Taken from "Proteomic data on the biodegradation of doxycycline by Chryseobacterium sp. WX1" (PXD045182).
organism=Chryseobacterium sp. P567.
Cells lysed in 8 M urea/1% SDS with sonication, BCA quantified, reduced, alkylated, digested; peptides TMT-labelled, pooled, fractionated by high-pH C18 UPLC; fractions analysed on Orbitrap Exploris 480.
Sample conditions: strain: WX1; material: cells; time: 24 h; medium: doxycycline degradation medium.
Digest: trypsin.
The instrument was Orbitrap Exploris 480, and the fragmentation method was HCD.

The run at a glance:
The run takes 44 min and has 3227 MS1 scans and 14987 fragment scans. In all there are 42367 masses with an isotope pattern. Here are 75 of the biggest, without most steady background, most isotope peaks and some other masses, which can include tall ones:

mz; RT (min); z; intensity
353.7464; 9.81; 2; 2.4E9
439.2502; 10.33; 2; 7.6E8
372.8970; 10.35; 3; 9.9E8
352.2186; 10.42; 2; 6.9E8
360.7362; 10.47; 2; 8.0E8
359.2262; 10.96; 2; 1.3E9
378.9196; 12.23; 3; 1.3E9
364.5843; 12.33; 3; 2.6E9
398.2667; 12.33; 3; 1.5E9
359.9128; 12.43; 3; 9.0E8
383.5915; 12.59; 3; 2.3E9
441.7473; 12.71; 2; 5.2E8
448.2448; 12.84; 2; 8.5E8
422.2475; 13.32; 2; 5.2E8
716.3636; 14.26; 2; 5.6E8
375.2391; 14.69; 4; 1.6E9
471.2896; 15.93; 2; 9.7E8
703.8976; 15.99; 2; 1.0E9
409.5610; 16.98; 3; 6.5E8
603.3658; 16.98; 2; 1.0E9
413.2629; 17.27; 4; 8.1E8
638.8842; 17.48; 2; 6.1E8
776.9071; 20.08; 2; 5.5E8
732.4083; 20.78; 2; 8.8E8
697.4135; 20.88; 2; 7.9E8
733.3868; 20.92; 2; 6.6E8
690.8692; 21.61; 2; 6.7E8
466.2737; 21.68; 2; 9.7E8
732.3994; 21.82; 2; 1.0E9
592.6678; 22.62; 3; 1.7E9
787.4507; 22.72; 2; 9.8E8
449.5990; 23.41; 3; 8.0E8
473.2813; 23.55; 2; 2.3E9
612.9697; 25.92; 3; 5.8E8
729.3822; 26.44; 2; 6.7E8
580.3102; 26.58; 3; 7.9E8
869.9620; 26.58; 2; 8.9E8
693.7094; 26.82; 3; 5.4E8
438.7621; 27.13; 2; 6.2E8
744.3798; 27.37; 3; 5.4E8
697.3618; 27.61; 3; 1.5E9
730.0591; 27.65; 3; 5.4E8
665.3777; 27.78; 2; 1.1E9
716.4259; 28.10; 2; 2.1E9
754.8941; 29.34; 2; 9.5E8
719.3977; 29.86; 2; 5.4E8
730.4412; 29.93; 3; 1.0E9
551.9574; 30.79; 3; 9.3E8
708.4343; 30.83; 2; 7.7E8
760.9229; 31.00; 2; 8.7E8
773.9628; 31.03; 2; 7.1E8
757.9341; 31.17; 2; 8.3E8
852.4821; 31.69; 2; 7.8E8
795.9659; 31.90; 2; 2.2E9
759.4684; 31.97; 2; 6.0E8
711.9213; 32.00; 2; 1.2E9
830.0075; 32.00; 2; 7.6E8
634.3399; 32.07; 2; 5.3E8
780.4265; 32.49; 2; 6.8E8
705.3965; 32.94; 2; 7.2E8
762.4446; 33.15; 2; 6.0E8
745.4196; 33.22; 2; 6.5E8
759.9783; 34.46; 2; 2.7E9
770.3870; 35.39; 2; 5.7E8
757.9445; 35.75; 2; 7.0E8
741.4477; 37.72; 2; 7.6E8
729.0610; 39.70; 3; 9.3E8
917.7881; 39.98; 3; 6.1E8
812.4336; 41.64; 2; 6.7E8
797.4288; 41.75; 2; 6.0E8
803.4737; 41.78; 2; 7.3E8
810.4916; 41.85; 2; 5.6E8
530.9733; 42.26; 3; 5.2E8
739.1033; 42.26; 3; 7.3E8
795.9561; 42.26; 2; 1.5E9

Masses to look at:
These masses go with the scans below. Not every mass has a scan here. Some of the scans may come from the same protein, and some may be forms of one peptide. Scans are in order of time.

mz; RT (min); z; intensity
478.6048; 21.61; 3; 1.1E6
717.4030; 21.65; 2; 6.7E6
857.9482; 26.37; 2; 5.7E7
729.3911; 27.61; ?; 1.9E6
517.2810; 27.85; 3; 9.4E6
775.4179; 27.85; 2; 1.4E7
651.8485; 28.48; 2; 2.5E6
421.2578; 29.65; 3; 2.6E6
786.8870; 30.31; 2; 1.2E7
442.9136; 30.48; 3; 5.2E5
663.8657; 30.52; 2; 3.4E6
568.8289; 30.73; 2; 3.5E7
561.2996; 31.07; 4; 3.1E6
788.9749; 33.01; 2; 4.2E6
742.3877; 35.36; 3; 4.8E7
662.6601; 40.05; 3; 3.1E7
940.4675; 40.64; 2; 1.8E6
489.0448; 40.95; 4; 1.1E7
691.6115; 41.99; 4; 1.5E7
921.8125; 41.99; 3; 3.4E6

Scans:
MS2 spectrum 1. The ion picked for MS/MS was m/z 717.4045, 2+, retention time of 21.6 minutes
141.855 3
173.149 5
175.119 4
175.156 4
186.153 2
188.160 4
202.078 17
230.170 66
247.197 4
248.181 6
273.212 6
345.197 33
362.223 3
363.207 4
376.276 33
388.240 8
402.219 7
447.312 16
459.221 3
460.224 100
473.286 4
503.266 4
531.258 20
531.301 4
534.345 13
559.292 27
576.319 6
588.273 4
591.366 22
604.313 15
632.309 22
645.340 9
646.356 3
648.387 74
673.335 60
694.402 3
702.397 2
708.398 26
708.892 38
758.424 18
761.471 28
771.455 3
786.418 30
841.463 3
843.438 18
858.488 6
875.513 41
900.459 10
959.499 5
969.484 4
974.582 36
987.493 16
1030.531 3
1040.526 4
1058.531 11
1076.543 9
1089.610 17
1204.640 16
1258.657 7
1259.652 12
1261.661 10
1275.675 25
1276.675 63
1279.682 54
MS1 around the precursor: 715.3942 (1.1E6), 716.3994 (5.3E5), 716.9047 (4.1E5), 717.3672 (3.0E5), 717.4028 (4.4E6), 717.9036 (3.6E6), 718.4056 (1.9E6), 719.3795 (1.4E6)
Rank 1: (+229.16)-DDVNLGGSAK(+229.16) 99%
Identified fragments: 460.22 (b2+), 648.39 (y5+), 230.17 (whole tag), 673.34 (b4+), 875.51 (y7+), 708.89 (p-NH3++), 974.58 (y8+), 345.20 (b1+), 376.28 (y1+), 786.42 (b5+), 761.47 (y6+), 559.29 (b3+), 708.40 (p-H2O++), 591.37 (y4+), 758.42 (a5+), 843.44 (b6+), 1089.61 (y9+), 447.31 (y2+), 987.49 (b8+), 534.35 (y3+), 1058.53 (b9+), 900.46 (b7+), 645.34 (a4+), 858.49 (y7-NH3+), 959.50 (a8+), 969.48 (b8-H2O+), 1040.53 (b9-H2O+), 531.30 (a3+), 1030.53 (a9+)

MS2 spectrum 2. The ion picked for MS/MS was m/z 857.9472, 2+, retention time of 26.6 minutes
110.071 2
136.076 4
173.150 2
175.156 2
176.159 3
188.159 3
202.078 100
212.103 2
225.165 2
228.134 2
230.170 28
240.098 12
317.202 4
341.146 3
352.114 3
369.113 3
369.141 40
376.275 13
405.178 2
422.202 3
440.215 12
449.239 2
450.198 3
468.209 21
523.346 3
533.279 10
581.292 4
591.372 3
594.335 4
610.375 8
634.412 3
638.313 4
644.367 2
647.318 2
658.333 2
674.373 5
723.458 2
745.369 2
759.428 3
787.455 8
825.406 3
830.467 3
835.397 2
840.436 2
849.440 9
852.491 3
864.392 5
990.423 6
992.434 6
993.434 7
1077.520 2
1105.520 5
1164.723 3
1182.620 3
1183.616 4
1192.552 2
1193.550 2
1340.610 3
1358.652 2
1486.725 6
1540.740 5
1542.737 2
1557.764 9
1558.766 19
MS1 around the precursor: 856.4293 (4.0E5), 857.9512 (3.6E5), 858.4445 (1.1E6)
Rank 1: (+229.16)-STDNSEEISFK(+229.16) 99%
Identified fragments: 230.17 (whole tag), 376.28 (y1+), 533.28 (b3+), 849.44 (p-NH3++), 610.38 (y3+), 993.43 (b7+ 13C), 992.43 (b7+), 1105.52 (b8+), 317.20 (b1+), 1183.62 (y8+ 13C), 1182.62 (y8+), 523.35 (y2+), 723.46 (y4+), 647.32 (b4+), 1077.52 (a8+), 1193.55 (b9+ 13C), 1192.55 (b9+)

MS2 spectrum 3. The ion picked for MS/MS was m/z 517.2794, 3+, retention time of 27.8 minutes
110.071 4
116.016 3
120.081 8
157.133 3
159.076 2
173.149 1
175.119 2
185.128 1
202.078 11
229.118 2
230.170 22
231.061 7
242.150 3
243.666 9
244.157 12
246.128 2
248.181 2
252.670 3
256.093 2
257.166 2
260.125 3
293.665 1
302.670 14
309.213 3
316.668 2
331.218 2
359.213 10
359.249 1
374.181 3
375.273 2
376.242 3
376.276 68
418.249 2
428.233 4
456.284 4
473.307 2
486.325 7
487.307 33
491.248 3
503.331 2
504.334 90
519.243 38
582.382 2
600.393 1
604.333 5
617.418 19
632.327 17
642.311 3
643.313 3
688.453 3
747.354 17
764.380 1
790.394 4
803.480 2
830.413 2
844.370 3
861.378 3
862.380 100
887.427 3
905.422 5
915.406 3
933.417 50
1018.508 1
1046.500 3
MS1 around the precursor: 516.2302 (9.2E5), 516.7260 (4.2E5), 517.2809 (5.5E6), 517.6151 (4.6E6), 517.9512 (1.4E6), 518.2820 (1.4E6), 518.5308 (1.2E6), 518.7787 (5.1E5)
Rank 1: (+229.16)-EC(+57.02)IDDALQK(+229.16) 99%
Identified fragments: 862.38 (b5+), 504.33 (y2+), 376.28 (y1+), 933.42 (b6+), 519.24 (b2+), 487.31 (y2-NH3+), 230.17 (whole tag), 617.42 (y3+), 632.33 (b3+), 747.35 (b4+), 244.16 (y2-NH3++), 359.21 (b1+), 486.33 (y2-H2O+), 231.06 (int. DD), 905.42 (a6+), 604.33 (a3+), 844.37 (b5-H2O+), 491.25 (a2+), 1046.50 (b7+), 252.67 (y2++), 688.45 (y4+), 157.13 (int. AL-CO), 242.15 (int. LQ), 915.41 (b6-H2O+), 309.21 (y3++), 803.48 (y5+), 229.12 (int. ID), 331.22 (a1+), 600.39 (y3-NH3+), 1018.51 (a7+), 185.13 (int. AL), 359.25 (y1-NH3+)

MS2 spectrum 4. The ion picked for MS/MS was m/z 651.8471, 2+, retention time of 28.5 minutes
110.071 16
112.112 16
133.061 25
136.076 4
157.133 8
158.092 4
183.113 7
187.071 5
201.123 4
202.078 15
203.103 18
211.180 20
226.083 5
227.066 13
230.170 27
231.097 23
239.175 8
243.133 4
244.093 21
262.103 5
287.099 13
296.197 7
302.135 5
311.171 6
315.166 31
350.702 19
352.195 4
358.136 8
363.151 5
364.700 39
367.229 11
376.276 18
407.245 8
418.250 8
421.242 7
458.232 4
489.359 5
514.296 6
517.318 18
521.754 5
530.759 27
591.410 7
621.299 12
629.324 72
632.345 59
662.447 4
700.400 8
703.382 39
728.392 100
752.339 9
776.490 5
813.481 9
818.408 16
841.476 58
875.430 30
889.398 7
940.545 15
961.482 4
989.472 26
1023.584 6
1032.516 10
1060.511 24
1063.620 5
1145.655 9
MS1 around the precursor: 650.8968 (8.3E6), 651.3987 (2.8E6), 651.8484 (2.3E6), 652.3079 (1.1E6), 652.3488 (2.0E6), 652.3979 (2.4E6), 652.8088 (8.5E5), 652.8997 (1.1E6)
Rank 1: (+229.16)-HFDVIVTEN 99%
Identified fragments: 728.39 (b4+), 629.32 (b3+), 841.48 (b5+), 364.70 (b4++), 230.17 (whole tag), 133.06 (y1+), 244.09 (y2-H2O+), 110.07 (immonium H), 940.55 (b6+), 367.23 (b1+), 813.48 (a5+), 700.40 (a4+), 421.24 (b5++), 1023.58 (b7-H2O+), 514.30 (b2+), 363.15 (y3+), 262.10 (y2+)

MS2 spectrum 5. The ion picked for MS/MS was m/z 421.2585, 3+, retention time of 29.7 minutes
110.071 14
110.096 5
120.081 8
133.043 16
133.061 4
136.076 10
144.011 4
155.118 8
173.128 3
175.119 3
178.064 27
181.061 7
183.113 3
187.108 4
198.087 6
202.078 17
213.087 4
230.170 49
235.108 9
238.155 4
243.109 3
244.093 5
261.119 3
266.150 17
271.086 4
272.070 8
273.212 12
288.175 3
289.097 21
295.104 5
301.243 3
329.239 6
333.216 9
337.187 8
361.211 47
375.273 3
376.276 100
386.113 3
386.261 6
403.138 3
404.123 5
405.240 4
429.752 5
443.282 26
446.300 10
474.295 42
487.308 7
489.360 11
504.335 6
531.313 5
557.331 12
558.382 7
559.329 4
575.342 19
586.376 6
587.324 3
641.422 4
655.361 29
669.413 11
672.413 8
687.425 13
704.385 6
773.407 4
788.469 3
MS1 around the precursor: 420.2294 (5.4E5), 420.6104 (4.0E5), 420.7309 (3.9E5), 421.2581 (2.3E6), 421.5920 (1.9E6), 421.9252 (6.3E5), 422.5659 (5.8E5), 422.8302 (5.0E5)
Rank 1: (+229.16)-MITES(-18.01)LK(+229.16) 90%
Identified fragments: 376.28 (y1+), 230.17 (whole tag), 361.21 (b1+), 474.30 (b2+), 575.34 (b3+), 687.43 (y4+), 557.33 (b3-H2O+), 669.41 (y4-H2O+), 489.36 (y2+), 446.30 (a2+), 333.22 (a1+), 155.12 (int. S(-18.01)L-CO), 558.38 (y3+), 704.39 (b4+), 773.41 (b5+), 183.11 (int. S(-18.01)L), 788.47 (y5+)

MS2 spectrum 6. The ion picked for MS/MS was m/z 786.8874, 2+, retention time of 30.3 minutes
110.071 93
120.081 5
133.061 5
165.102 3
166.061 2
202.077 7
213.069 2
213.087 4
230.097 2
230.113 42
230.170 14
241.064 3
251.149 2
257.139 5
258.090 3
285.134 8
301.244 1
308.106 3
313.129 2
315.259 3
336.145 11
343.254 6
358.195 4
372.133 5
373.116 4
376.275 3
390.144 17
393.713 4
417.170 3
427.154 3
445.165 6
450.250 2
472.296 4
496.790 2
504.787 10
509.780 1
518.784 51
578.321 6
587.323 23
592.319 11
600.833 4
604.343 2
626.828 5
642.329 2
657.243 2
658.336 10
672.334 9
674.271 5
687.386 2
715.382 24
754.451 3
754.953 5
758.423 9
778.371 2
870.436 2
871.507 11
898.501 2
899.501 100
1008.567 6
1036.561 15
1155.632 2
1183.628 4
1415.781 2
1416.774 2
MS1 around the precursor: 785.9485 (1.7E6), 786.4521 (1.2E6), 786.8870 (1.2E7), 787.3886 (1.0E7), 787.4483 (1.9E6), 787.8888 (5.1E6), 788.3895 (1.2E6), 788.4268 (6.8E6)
Rank 1: (+229.16)-IEDQAIHFC(+57.02)PN 99%
Identified fragments: 899.50 (b6+), 110.07 (immonium H), 518.78 (b7++), 230.11 (y2+), 715.38 (b4+), 587.32 (b3+), 390.14 (y3+), 1036.56 (b7+), 230.17 (whole tag), 592.32 (b8++), 871.51 (a6+), 672.33 (b9++), 285.13 (int. HF), 1008.57 (a7+), 343.25 (b1+), 445.17 (int. HFC(+57.02)), 257.14 (int. HF-CO), 133.06 (y1+), 120.08 (immonium F), 372.13 (y3-H2O+), 674.27 (y5+), 472.30 (b2+), 373.12 (y3-NH3+), 213.09 (y2-NH3+), 1183.63 (b8+), 315.26 (a1+), 308.11 (int. FC(+57.02)), 258.09 (int. C(+57.02)P), 687.39 (a4+), 1155.63 (a8+), 778.37 (p-NH3++), 251.15 (int. IH), 657.24 (y5-NH3+), 230.10 (int. C(+57.02)P-CO), 509.78 (b7-H2O++)

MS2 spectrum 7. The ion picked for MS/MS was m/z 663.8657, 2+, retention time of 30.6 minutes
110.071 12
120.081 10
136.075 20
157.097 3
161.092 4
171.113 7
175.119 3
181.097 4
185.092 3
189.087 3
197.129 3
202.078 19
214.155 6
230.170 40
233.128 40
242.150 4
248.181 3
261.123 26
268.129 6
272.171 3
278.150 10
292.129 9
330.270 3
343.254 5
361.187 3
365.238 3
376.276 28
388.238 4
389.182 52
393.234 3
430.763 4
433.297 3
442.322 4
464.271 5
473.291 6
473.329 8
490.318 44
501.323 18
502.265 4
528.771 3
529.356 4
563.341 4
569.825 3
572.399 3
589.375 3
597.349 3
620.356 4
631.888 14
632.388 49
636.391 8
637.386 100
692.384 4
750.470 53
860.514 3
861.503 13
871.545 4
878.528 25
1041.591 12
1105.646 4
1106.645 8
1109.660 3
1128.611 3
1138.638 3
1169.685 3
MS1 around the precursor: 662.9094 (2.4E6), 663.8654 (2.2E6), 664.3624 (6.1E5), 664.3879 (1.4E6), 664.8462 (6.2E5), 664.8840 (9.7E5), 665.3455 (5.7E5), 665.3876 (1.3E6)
Rank 1: TSPYQIFNK(+229.16) 99%
Identified fragments: 637.39 (y3+), 750.47 (y4+), 389.18 (int. PYQ), 490.32 (y2+), 233.13 (int. PY-CO), 230.17 (whole tag), 376.28 (y1+), 261.12 (int. PY), 878.53 (y5+), 136.08 (immonium Y), 861.50 (y5-NH3+), 1041.59 (y6+), 120.08 (immonium F), 292.13 (int. YQ), 268.13 (b3-H2O+), 214.16 (int. QI-CO), 473.29 (y2-NH3+), 502.27 (int. PYQI), 242.15 (int. QI), 161.09 (a2+), 620.36 (y3-NH3+), 569.83 (y7++), 1138.64 (y7+), 185.09 (int. SP), 189.09 (b2+), 157.10 (int. SP-CO)

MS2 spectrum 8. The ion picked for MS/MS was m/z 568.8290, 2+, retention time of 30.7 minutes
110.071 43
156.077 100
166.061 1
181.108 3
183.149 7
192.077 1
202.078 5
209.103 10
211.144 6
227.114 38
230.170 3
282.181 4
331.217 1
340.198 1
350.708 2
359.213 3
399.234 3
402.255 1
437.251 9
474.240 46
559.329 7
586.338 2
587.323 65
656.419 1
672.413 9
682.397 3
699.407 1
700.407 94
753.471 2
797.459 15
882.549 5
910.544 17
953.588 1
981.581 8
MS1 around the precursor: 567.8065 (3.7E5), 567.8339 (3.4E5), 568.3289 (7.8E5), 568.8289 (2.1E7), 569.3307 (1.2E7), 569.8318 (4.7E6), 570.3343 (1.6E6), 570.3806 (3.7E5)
Rank 1: (+229.16)-EDIIPIAH 65% / (+229.16)-EDILPIAH 35%
Mass alone cannot separate the I and L versions.
Identified fragments, assuming the first: 156.08 (y1+), 700.41 (b4+), 587.32 (b3+), 474.24 (b2+), 110.07 (immonium H), 227.11 (y2+), 910.54 (b6+), 797.46 (b5+), 209.10 (y2-H2O+), 672.41 (a4+), 437.25 (y4+), 981.58 (b7+), 183.15 (int. IP-CO), 559.33 (a3+), 211.14 (int. IP), 882.55 (a6+), 282.18 (int. PIA), 230.17 (whole tag), 359.21 (b1+), 682.40 (b4-H2O+), 953.59 (a7+), 331.22 (a1+), 340.20 (y3+)

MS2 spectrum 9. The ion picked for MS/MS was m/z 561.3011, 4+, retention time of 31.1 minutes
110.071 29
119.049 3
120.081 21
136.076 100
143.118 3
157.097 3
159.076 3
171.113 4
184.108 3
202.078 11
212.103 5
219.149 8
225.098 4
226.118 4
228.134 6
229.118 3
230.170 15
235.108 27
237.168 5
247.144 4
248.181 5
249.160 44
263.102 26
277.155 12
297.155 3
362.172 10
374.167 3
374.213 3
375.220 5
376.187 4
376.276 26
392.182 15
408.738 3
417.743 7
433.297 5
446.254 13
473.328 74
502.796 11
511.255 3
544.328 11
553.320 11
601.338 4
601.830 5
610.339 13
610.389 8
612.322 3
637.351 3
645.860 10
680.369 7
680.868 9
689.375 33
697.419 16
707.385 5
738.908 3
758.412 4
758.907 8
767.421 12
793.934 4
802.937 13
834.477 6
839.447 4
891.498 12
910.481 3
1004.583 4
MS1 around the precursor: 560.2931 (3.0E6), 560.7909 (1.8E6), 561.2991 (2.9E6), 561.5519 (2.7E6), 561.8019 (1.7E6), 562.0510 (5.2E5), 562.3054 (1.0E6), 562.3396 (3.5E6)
Rank 1: YLDFVAGVSANTLGHSHPK(+229.16) 99%
Identified fragments: 136.08 (immonium Y), 473.33 (y2+), 249.16 (a2+), 689.38 (y11++), 110.07 (immonium H), 235.11 (int. DF-CO), 376.28 (y1+), 263.10 (int. DF), 120.08 (immonium F), 697.42 (y4+), 392.18 (b3+), 230.17 (whole tag), 610.34 (y9++), 802.94 (y14++), 446.25 (y6++), 891.50 (y6+), 767.42 (y13++), 277.16 (b2+), 502.80 (y7++), 553.32 (y8++), 362.17 (int. DFV), 645.86 (y10++), 680.87 (y11-NH3++), 219.15 (int. FV-CO), 758.91 (y13-NH3++), 610.39 (y3+), 417.74 (y5++), 680.37 (y11-H2O++), 834.48 (y5+), 228.13 (int. VAG), 601.83 (y9-NH3++), 237.17 (y2++), 247.14 (int. FV), 601.34 (y9-H2O++), 793.93 (y14-H2O++), 171.11 (int. VA), 376.19 (int. LDF), 758.41 (y13-H2O++), 225.10 (int. HS), 1004.58 (y7+), 143.12 (int. VA-CO), 738.91 (y12++), 374.17 (b3-H2O+), 408.74 (y5-H2O++), 159.08 (int. SA), 637.35 (y10-NH3++), 229.12 (int. LD), 157.10 (int. GV)

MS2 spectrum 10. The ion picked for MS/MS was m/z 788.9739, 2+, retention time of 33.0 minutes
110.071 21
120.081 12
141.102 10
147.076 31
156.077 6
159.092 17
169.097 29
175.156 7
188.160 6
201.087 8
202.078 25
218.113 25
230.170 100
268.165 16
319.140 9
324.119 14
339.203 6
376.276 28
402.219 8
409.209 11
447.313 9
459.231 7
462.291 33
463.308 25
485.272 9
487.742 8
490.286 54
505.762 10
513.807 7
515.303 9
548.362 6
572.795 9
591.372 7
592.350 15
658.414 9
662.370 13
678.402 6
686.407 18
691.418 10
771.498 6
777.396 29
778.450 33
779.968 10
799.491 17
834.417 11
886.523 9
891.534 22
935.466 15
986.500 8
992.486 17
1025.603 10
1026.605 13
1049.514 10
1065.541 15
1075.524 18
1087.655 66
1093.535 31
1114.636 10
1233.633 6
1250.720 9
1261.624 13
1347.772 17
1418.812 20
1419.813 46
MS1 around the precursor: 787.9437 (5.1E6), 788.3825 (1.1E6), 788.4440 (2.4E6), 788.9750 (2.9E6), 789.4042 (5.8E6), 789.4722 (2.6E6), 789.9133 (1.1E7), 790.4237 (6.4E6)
Rank 1: (+229.16)-PYPVISVESK(+229.16) 99%
Identified fragments: 230.17 (whole tag), 1087.66 (y8+), 490.29 (b2+), 778.45 (y5+), 462.29 (a2+), 376.28 (y1+), 463.31 (y2+), 891.53 (y6+), 686.41 (b4+), 799.49 (b5+), 592.35 (y3+), 691.42 (y4+), 1114.64 (b8+), 779.97 (p-H2O++), 1250.72 (y9+), 658.41 (a4+), 886.52 (b6+), 771.50 (a5+)

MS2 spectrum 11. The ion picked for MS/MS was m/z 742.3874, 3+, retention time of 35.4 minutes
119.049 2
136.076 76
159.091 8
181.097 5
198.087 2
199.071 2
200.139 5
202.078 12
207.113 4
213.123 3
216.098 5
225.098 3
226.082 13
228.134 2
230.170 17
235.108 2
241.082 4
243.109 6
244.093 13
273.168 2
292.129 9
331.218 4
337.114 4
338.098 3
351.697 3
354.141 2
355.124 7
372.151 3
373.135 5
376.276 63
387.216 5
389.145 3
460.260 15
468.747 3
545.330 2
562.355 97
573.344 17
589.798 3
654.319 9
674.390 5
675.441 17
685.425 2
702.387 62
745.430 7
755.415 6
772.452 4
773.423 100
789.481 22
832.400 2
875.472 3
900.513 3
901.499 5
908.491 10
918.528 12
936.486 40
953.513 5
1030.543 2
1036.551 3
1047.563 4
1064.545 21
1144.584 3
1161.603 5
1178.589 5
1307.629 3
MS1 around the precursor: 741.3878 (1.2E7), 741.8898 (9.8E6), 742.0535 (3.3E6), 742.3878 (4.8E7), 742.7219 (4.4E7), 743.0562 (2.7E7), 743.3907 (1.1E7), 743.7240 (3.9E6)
Rank 1: (+229.16)-TELEAYQNEENLWK(+229.16) 99%
Identified fragments: 773.42 (b5+), 562.36 (y2+), 136.08 (immonium Y), 376.28 (y1+), 702.39 (b4+), 936.49 (b6+), 789.48 (y4+), 1064.55 (b7+), 675.44 (y3+), 230.17 (whole tag), 573.34 (b3+), 460.26 (b2+), 226.08 (int. NE-H2O), 244.09 (int. NE), 918.53 (y5+), 908.49 (a6+), 292.13 (int. YQ), 159.09 (immonium W), 355.12 (int. NEE-H2O), 745.43 (a5+), 755.42 (b5-H2O+), 243.11 (int. QN), 901.50 (y5-NH3+), 1161.60 (y7+), 674.39 (a4+), 200.14 (int. NL-CO), 373.14 (int. NEE), 216.10 (int. NE-CO), 1178.59 (b8+), 772.45 (y4-NH3+), 1047.56 (y6+), 207.11 (int. AY-CO), 331.22 (b1+), 1036.55 (a7+), 372.15 (int. QNE), 1307.63 (b9+), 900.51 (y5-H2O+), 1144.58 (y7-NH3+), 1030.54 (y6-NH3+), 545.33 (y2-NH3+), 228.13 (int. NL), 235.11 (int. AY), 273.17 (y2-NH3++), 354.14 (int. QNE-H2O)

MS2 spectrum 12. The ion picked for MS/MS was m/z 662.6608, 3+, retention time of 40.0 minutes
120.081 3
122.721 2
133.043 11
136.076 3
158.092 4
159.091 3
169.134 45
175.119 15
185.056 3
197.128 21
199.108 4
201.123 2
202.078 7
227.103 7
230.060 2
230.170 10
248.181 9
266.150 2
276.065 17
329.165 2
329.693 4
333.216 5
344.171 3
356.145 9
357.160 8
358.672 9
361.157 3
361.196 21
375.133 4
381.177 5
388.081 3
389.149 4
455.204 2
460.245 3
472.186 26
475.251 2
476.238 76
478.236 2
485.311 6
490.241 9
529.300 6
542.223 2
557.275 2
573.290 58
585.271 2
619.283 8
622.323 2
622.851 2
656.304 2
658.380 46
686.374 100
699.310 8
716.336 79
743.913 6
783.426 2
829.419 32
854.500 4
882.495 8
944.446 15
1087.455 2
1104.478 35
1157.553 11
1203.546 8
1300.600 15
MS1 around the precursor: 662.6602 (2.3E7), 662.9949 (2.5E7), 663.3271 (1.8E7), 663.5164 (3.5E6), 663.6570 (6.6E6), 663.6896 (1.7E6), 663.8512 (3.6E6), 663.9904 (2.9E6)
Rank 1: (+229.16)-MDPIPVC(+57.02)DIPEEWR 99%
Identified fragments: 686.37 (b4+), 716.34 (y5+), 476.24 (b2+), 573.29 (b3+), 658.38 (a4+), 169.13 (int. PV-CO), 1104.48 (y8+), 829.42 (y6+), 472.19 (int. PVC(+57.02)D), 197.13 (int. PV), 361.20 (y2+), 276.07 (int. C(+57.02)D), 944.45 (y7+), 175.12 (y1+), 1300.60 (y10+), 1157.55 (b8+), 133.04 (immonium C(cam)), 230.17 (whole tag), 356.15 (int. PEE), 490.24 (y3+), 358.67 (y5++), 699.31 (y5-NH3+), 357.16 (int. PVC(+57.02)), 882.50 (b6+), 619.28 (y4+), 1203.55 (y9+), 227.10 (int. PE), 333.22 (a1+), 158.09 (y1-NH3+), 199.11 (int. PE-CO), 389.15 (int. C(+57.02)DI), 375.13 (int. VC(+57.02)D), 854.50 (a6+), 344.17 (y2-NH3+), 159.09 (immonium W), 542.22 (int. PEEW), 1087.46 (y8-NH3+), 585.27 (int. PVC(+57.02)DI), 783.43 (b5+)

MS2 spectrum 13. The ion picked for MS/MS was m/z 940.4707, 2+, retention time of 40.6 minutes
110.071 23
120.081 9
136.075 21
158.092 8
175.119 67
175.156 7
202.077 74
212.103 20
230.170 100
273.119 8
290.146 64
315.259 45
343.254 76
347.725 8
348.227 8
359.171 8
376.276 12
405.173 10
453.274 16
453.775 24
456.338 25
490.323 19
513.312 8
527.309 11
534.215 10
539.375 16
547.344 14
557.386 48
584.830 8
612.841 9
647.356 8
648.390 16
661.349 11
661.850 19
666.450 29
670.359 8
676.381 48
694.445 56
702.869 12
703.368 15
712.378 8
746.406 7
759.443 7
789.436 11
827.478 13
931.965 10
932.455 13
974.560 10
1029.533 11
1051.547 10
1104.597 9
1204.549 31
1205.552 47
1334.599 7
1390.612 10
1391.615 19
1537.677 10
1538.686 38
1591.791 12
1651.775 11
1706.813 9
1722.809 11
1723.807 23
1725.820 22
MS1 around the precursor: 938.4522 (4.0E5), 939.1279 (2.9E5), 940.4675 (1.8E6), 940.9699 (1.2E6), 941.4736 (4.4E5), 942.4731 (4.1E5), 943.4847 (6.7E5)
Rank 1: (+229.16)-LFGEPISMIEEDDR 99%
Identified fragments: 230.17 (whole tag), 343.25 (b1+), 175.12 (y1+), 290.15 (y2+), 676.38 (b4+), 315.26 (a1+), 1204.55 (y10+), 490.32 (b2+), 648.39 (a4+), 547.34 (b3+), 534.22 (y4+), 1390.61 (y12+), 405.17 (y3+), 1537.68 (y13+), 1104.60 (b8+), 120.08 (immonium F), 273.12 (y2-NH3+), 158.09 (y1-NH3+)

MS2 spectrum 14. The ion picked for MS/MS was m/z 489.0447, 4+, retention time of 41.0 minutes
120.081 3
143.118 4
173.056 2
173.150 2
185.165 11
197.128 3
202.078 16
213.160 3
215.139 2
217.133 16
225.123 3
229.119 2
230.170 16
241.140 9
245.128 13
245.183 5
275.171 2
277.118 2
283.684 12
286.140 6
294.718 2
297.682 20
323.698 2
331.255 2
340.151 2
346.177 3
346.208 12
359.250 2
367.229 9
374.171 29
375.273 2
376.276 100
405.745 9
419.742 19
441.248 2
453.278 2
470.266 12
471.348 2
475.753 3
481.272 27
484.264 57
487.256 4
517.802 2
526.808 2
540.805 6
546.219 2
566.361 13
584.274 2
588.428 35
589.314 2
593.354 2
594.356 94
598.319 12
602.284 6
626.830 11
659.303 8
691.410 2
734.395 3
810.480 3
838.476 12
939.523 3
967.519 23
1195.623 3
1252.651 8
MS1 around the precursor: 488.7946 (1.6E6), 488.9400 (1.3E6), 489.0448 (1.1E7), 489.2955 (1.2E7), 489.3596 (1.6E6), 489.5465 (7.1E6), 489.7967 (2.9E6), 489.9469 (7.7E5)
Rank 1: (+229.16)-HNLPFEIDGIVLK(+229.16) 99%
Identified fragments: 376.28 (y1+), 594.36 (b3+), 484.26 (b6++), 588.43 (y3+), 374.17 (int. PFE), 481.27 (b2+), 967.52 (b6+), 297.68 (b3++), 419.74 (b5++), 230.17 (whole tag), 217.13 (int. PF-CO), 245.13 (int. PF), 566.36 (a3+), 346.21 (b4++), 598.32 (b8++), 838.48 (b5+), 626.83 (b9++), 185.17 (int. IV-CO), 367.23 (b1+), 241.14 (b2++), 1252.65 (b9+), 659.30 (int. PFEIDG), 540.81 (b7++), 286.14 (int. IDG), 602.28 (int. PFEID), 245.18 (y2++), 487.26 (int. LPFE), 939.52 (a6+), 810.48 (a5+), 120.08 (immonium F), 213.16 (int. IV), 475.75 (b6-NH3++), 1195.62 (b8+), 277.12 (int. FE), 589.31 (b8-H2O++), 359.25 (y1-NH3+), 229.12 (int. ID), 453.28 (a2+), 691.41 (b4+), 471.35 (y2-H2O+), 173.06 (int. DG), 294.72 (y3++)

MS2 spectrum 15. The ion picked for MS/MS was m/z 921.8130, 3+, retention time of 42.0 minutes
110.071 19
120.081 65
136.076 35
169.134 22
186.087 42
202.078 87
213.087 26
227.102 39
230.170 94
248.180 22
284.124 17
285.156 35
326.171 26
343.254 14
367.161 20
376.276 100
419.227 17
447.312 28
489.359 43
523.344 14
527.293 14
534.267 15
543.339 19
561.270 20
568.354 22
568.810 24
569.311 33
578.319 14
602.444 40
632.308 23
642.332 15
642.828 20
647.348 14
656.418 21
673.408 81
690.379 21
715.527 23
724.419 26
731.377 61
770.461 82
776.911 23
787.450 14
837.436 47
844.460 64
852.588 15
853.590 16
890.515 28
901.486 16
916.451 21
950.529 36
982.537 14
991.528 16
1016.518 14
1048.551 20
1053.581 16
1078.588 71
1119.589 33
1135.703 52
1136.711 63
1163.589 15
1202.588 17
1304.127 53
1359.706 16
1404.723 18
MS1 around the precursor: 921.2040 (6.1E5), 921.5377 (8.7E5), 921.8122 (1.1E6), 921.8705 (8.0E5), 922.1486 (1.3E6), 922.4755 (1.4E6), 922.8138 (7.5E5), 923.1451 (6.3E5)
Rank 1: (+229.16)-ESDAVLFGAIGDPVFDNNPEAK(+229.16) 99%
Identified fragments: 376.28 (y1+), 230.17 (whole tag), 673.41 (y4+), 120.08 (immonium F), 844.46 (b6+), 731.38 (b5+), 1119.59 (b9+), 447.31 (y2+), 632.31 (b4+), 561.27 (b3+), 1048.55 (b8+), 1404.72 (b12+), 901.49 (y6+), 1359.71 (y10+), 991.53 (b7+), 1163.59 (y8+), 787.45 (y5+), 1016.52 (y7+)

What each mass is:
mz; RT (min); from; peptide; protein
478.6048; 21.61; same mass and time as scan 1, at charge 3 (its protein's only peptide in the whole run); (+229.16)-DDVNLGGSAK(+229.16); Metal-dependent hydrolase (A0AAD1DTQ0) (rests on one peptide)
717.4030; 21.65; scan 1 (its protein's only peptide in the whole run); (+229.16)-DDVNLGGSAK(+229.16); Metal-dependent hydrolase (A0AAD1DTQ0) (rests on one peptide)
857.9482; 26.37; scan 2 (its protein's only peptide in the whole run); (+229.16)-STDNSEEISFK(+229.16); Methylmalonyl-CoA mutase (A0A411DI95) (rests on one peptide)
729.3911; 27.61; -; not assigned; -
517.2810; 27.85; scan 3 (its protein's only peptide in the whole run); (+229.16)-EC(+57.02)IDDALQK(+229.16); NADP-dependent glyceraldehyde-3-phosphate dehydrogenase (A0A411DMF2) (rests on one peptide)
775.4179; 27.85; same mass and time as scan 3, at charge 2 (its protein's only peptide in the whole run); (+229.16)-EC(+57.02)IDDALQK(+229.16); NADP-dependent glyceraldehyde-3-phosphate dehydrogenase (A0A411DMF2) (rests on one peptide)
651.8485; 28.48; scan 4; (+229.16)-HFDVIVTEN; leuB
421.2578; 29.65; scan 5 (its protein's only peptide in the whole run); (+229.16)-MITES(-18.01)LK(+229.16); DinB family protein (A0A411DS30) (rests on one peptide)
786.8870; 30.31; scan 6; (+229.16)-IEDQAIHFC(+57.02)PN; ligA
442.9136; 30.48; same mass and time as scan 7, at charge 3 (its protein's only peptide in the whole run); TSPYQIFNK(+229.16); Bifunctional metallophosphatase/5'-nucleotidase (A0A411DPV0) (rests on one peptide)
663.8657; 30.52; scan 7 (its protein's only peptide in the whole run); TSPYQIFNK(+229.16); Bifunctional metallophosphatase/5'-nucleotidase (A0A411DPV0) (rests on one peptide)
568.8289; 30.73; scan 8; (+229.16)-EDIIPIAH (I or L uncertain); leuB
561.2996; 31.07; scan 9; YLDFVAGVSANTLGHSHPK(+229.16); Aspartate aminotransferase family protein (A0A411DU21)
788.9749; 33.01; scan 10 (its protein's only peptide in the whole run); (+229.16)-PYPVISVESK(+229.16); Efflux RND transporter periplasmic adaptor subunit (A0A411DTL4) (rests on one peptide)
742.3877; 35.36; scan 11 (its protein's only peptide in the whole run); (+229.16)-TELEAYQNEENLWK(+229.16); DinB family protein (A0A411DS30) (rests on one peptide)
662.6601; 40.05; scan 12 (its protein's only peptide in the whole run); (+229.16)-MDPIPVC(+57.02)DIPEEWR; nadE (rests on one peptide)
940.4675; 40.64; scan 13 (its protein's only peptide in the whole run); (+229.16)-LFGEPISMIEEDDR; aadS (rests on one peptide)
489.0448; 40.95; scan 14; (+229.16)-HNLPFEIDGIVLK(+229.16); a variant or close relative of ligA
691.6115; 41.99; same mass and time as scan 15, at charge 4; (+229.16)-ESDAVLFGAIGDPVFDNNPEAK(+229.16); leuB
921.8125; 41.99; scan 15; (+229.16)-ESDAVLFGAIGDPVFDNNPEAK(+229.16); leuB

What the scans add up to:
- Scans 4, 8 and 15: 3 peptides of 3-isopropylmalate dehydrogenase (leuB, A0A411DMT0, Chryseobacterium indologenes). These scans cover residues 68-89, 167-174 and 236-244 of its 374 residues.
- Scans 5 and 11: 2 peptides of DinB family protein (EU348_18900, A0A411DS30, Chryseobacterium indologenes). These scans cover residues 1-7 and 19-32 of its 148 residues.
- Scans 6 and 14: 2 peptides of DNA ligase (ligA, A0A411DR48, Chryseobacterium indologenes) or of its close relatives.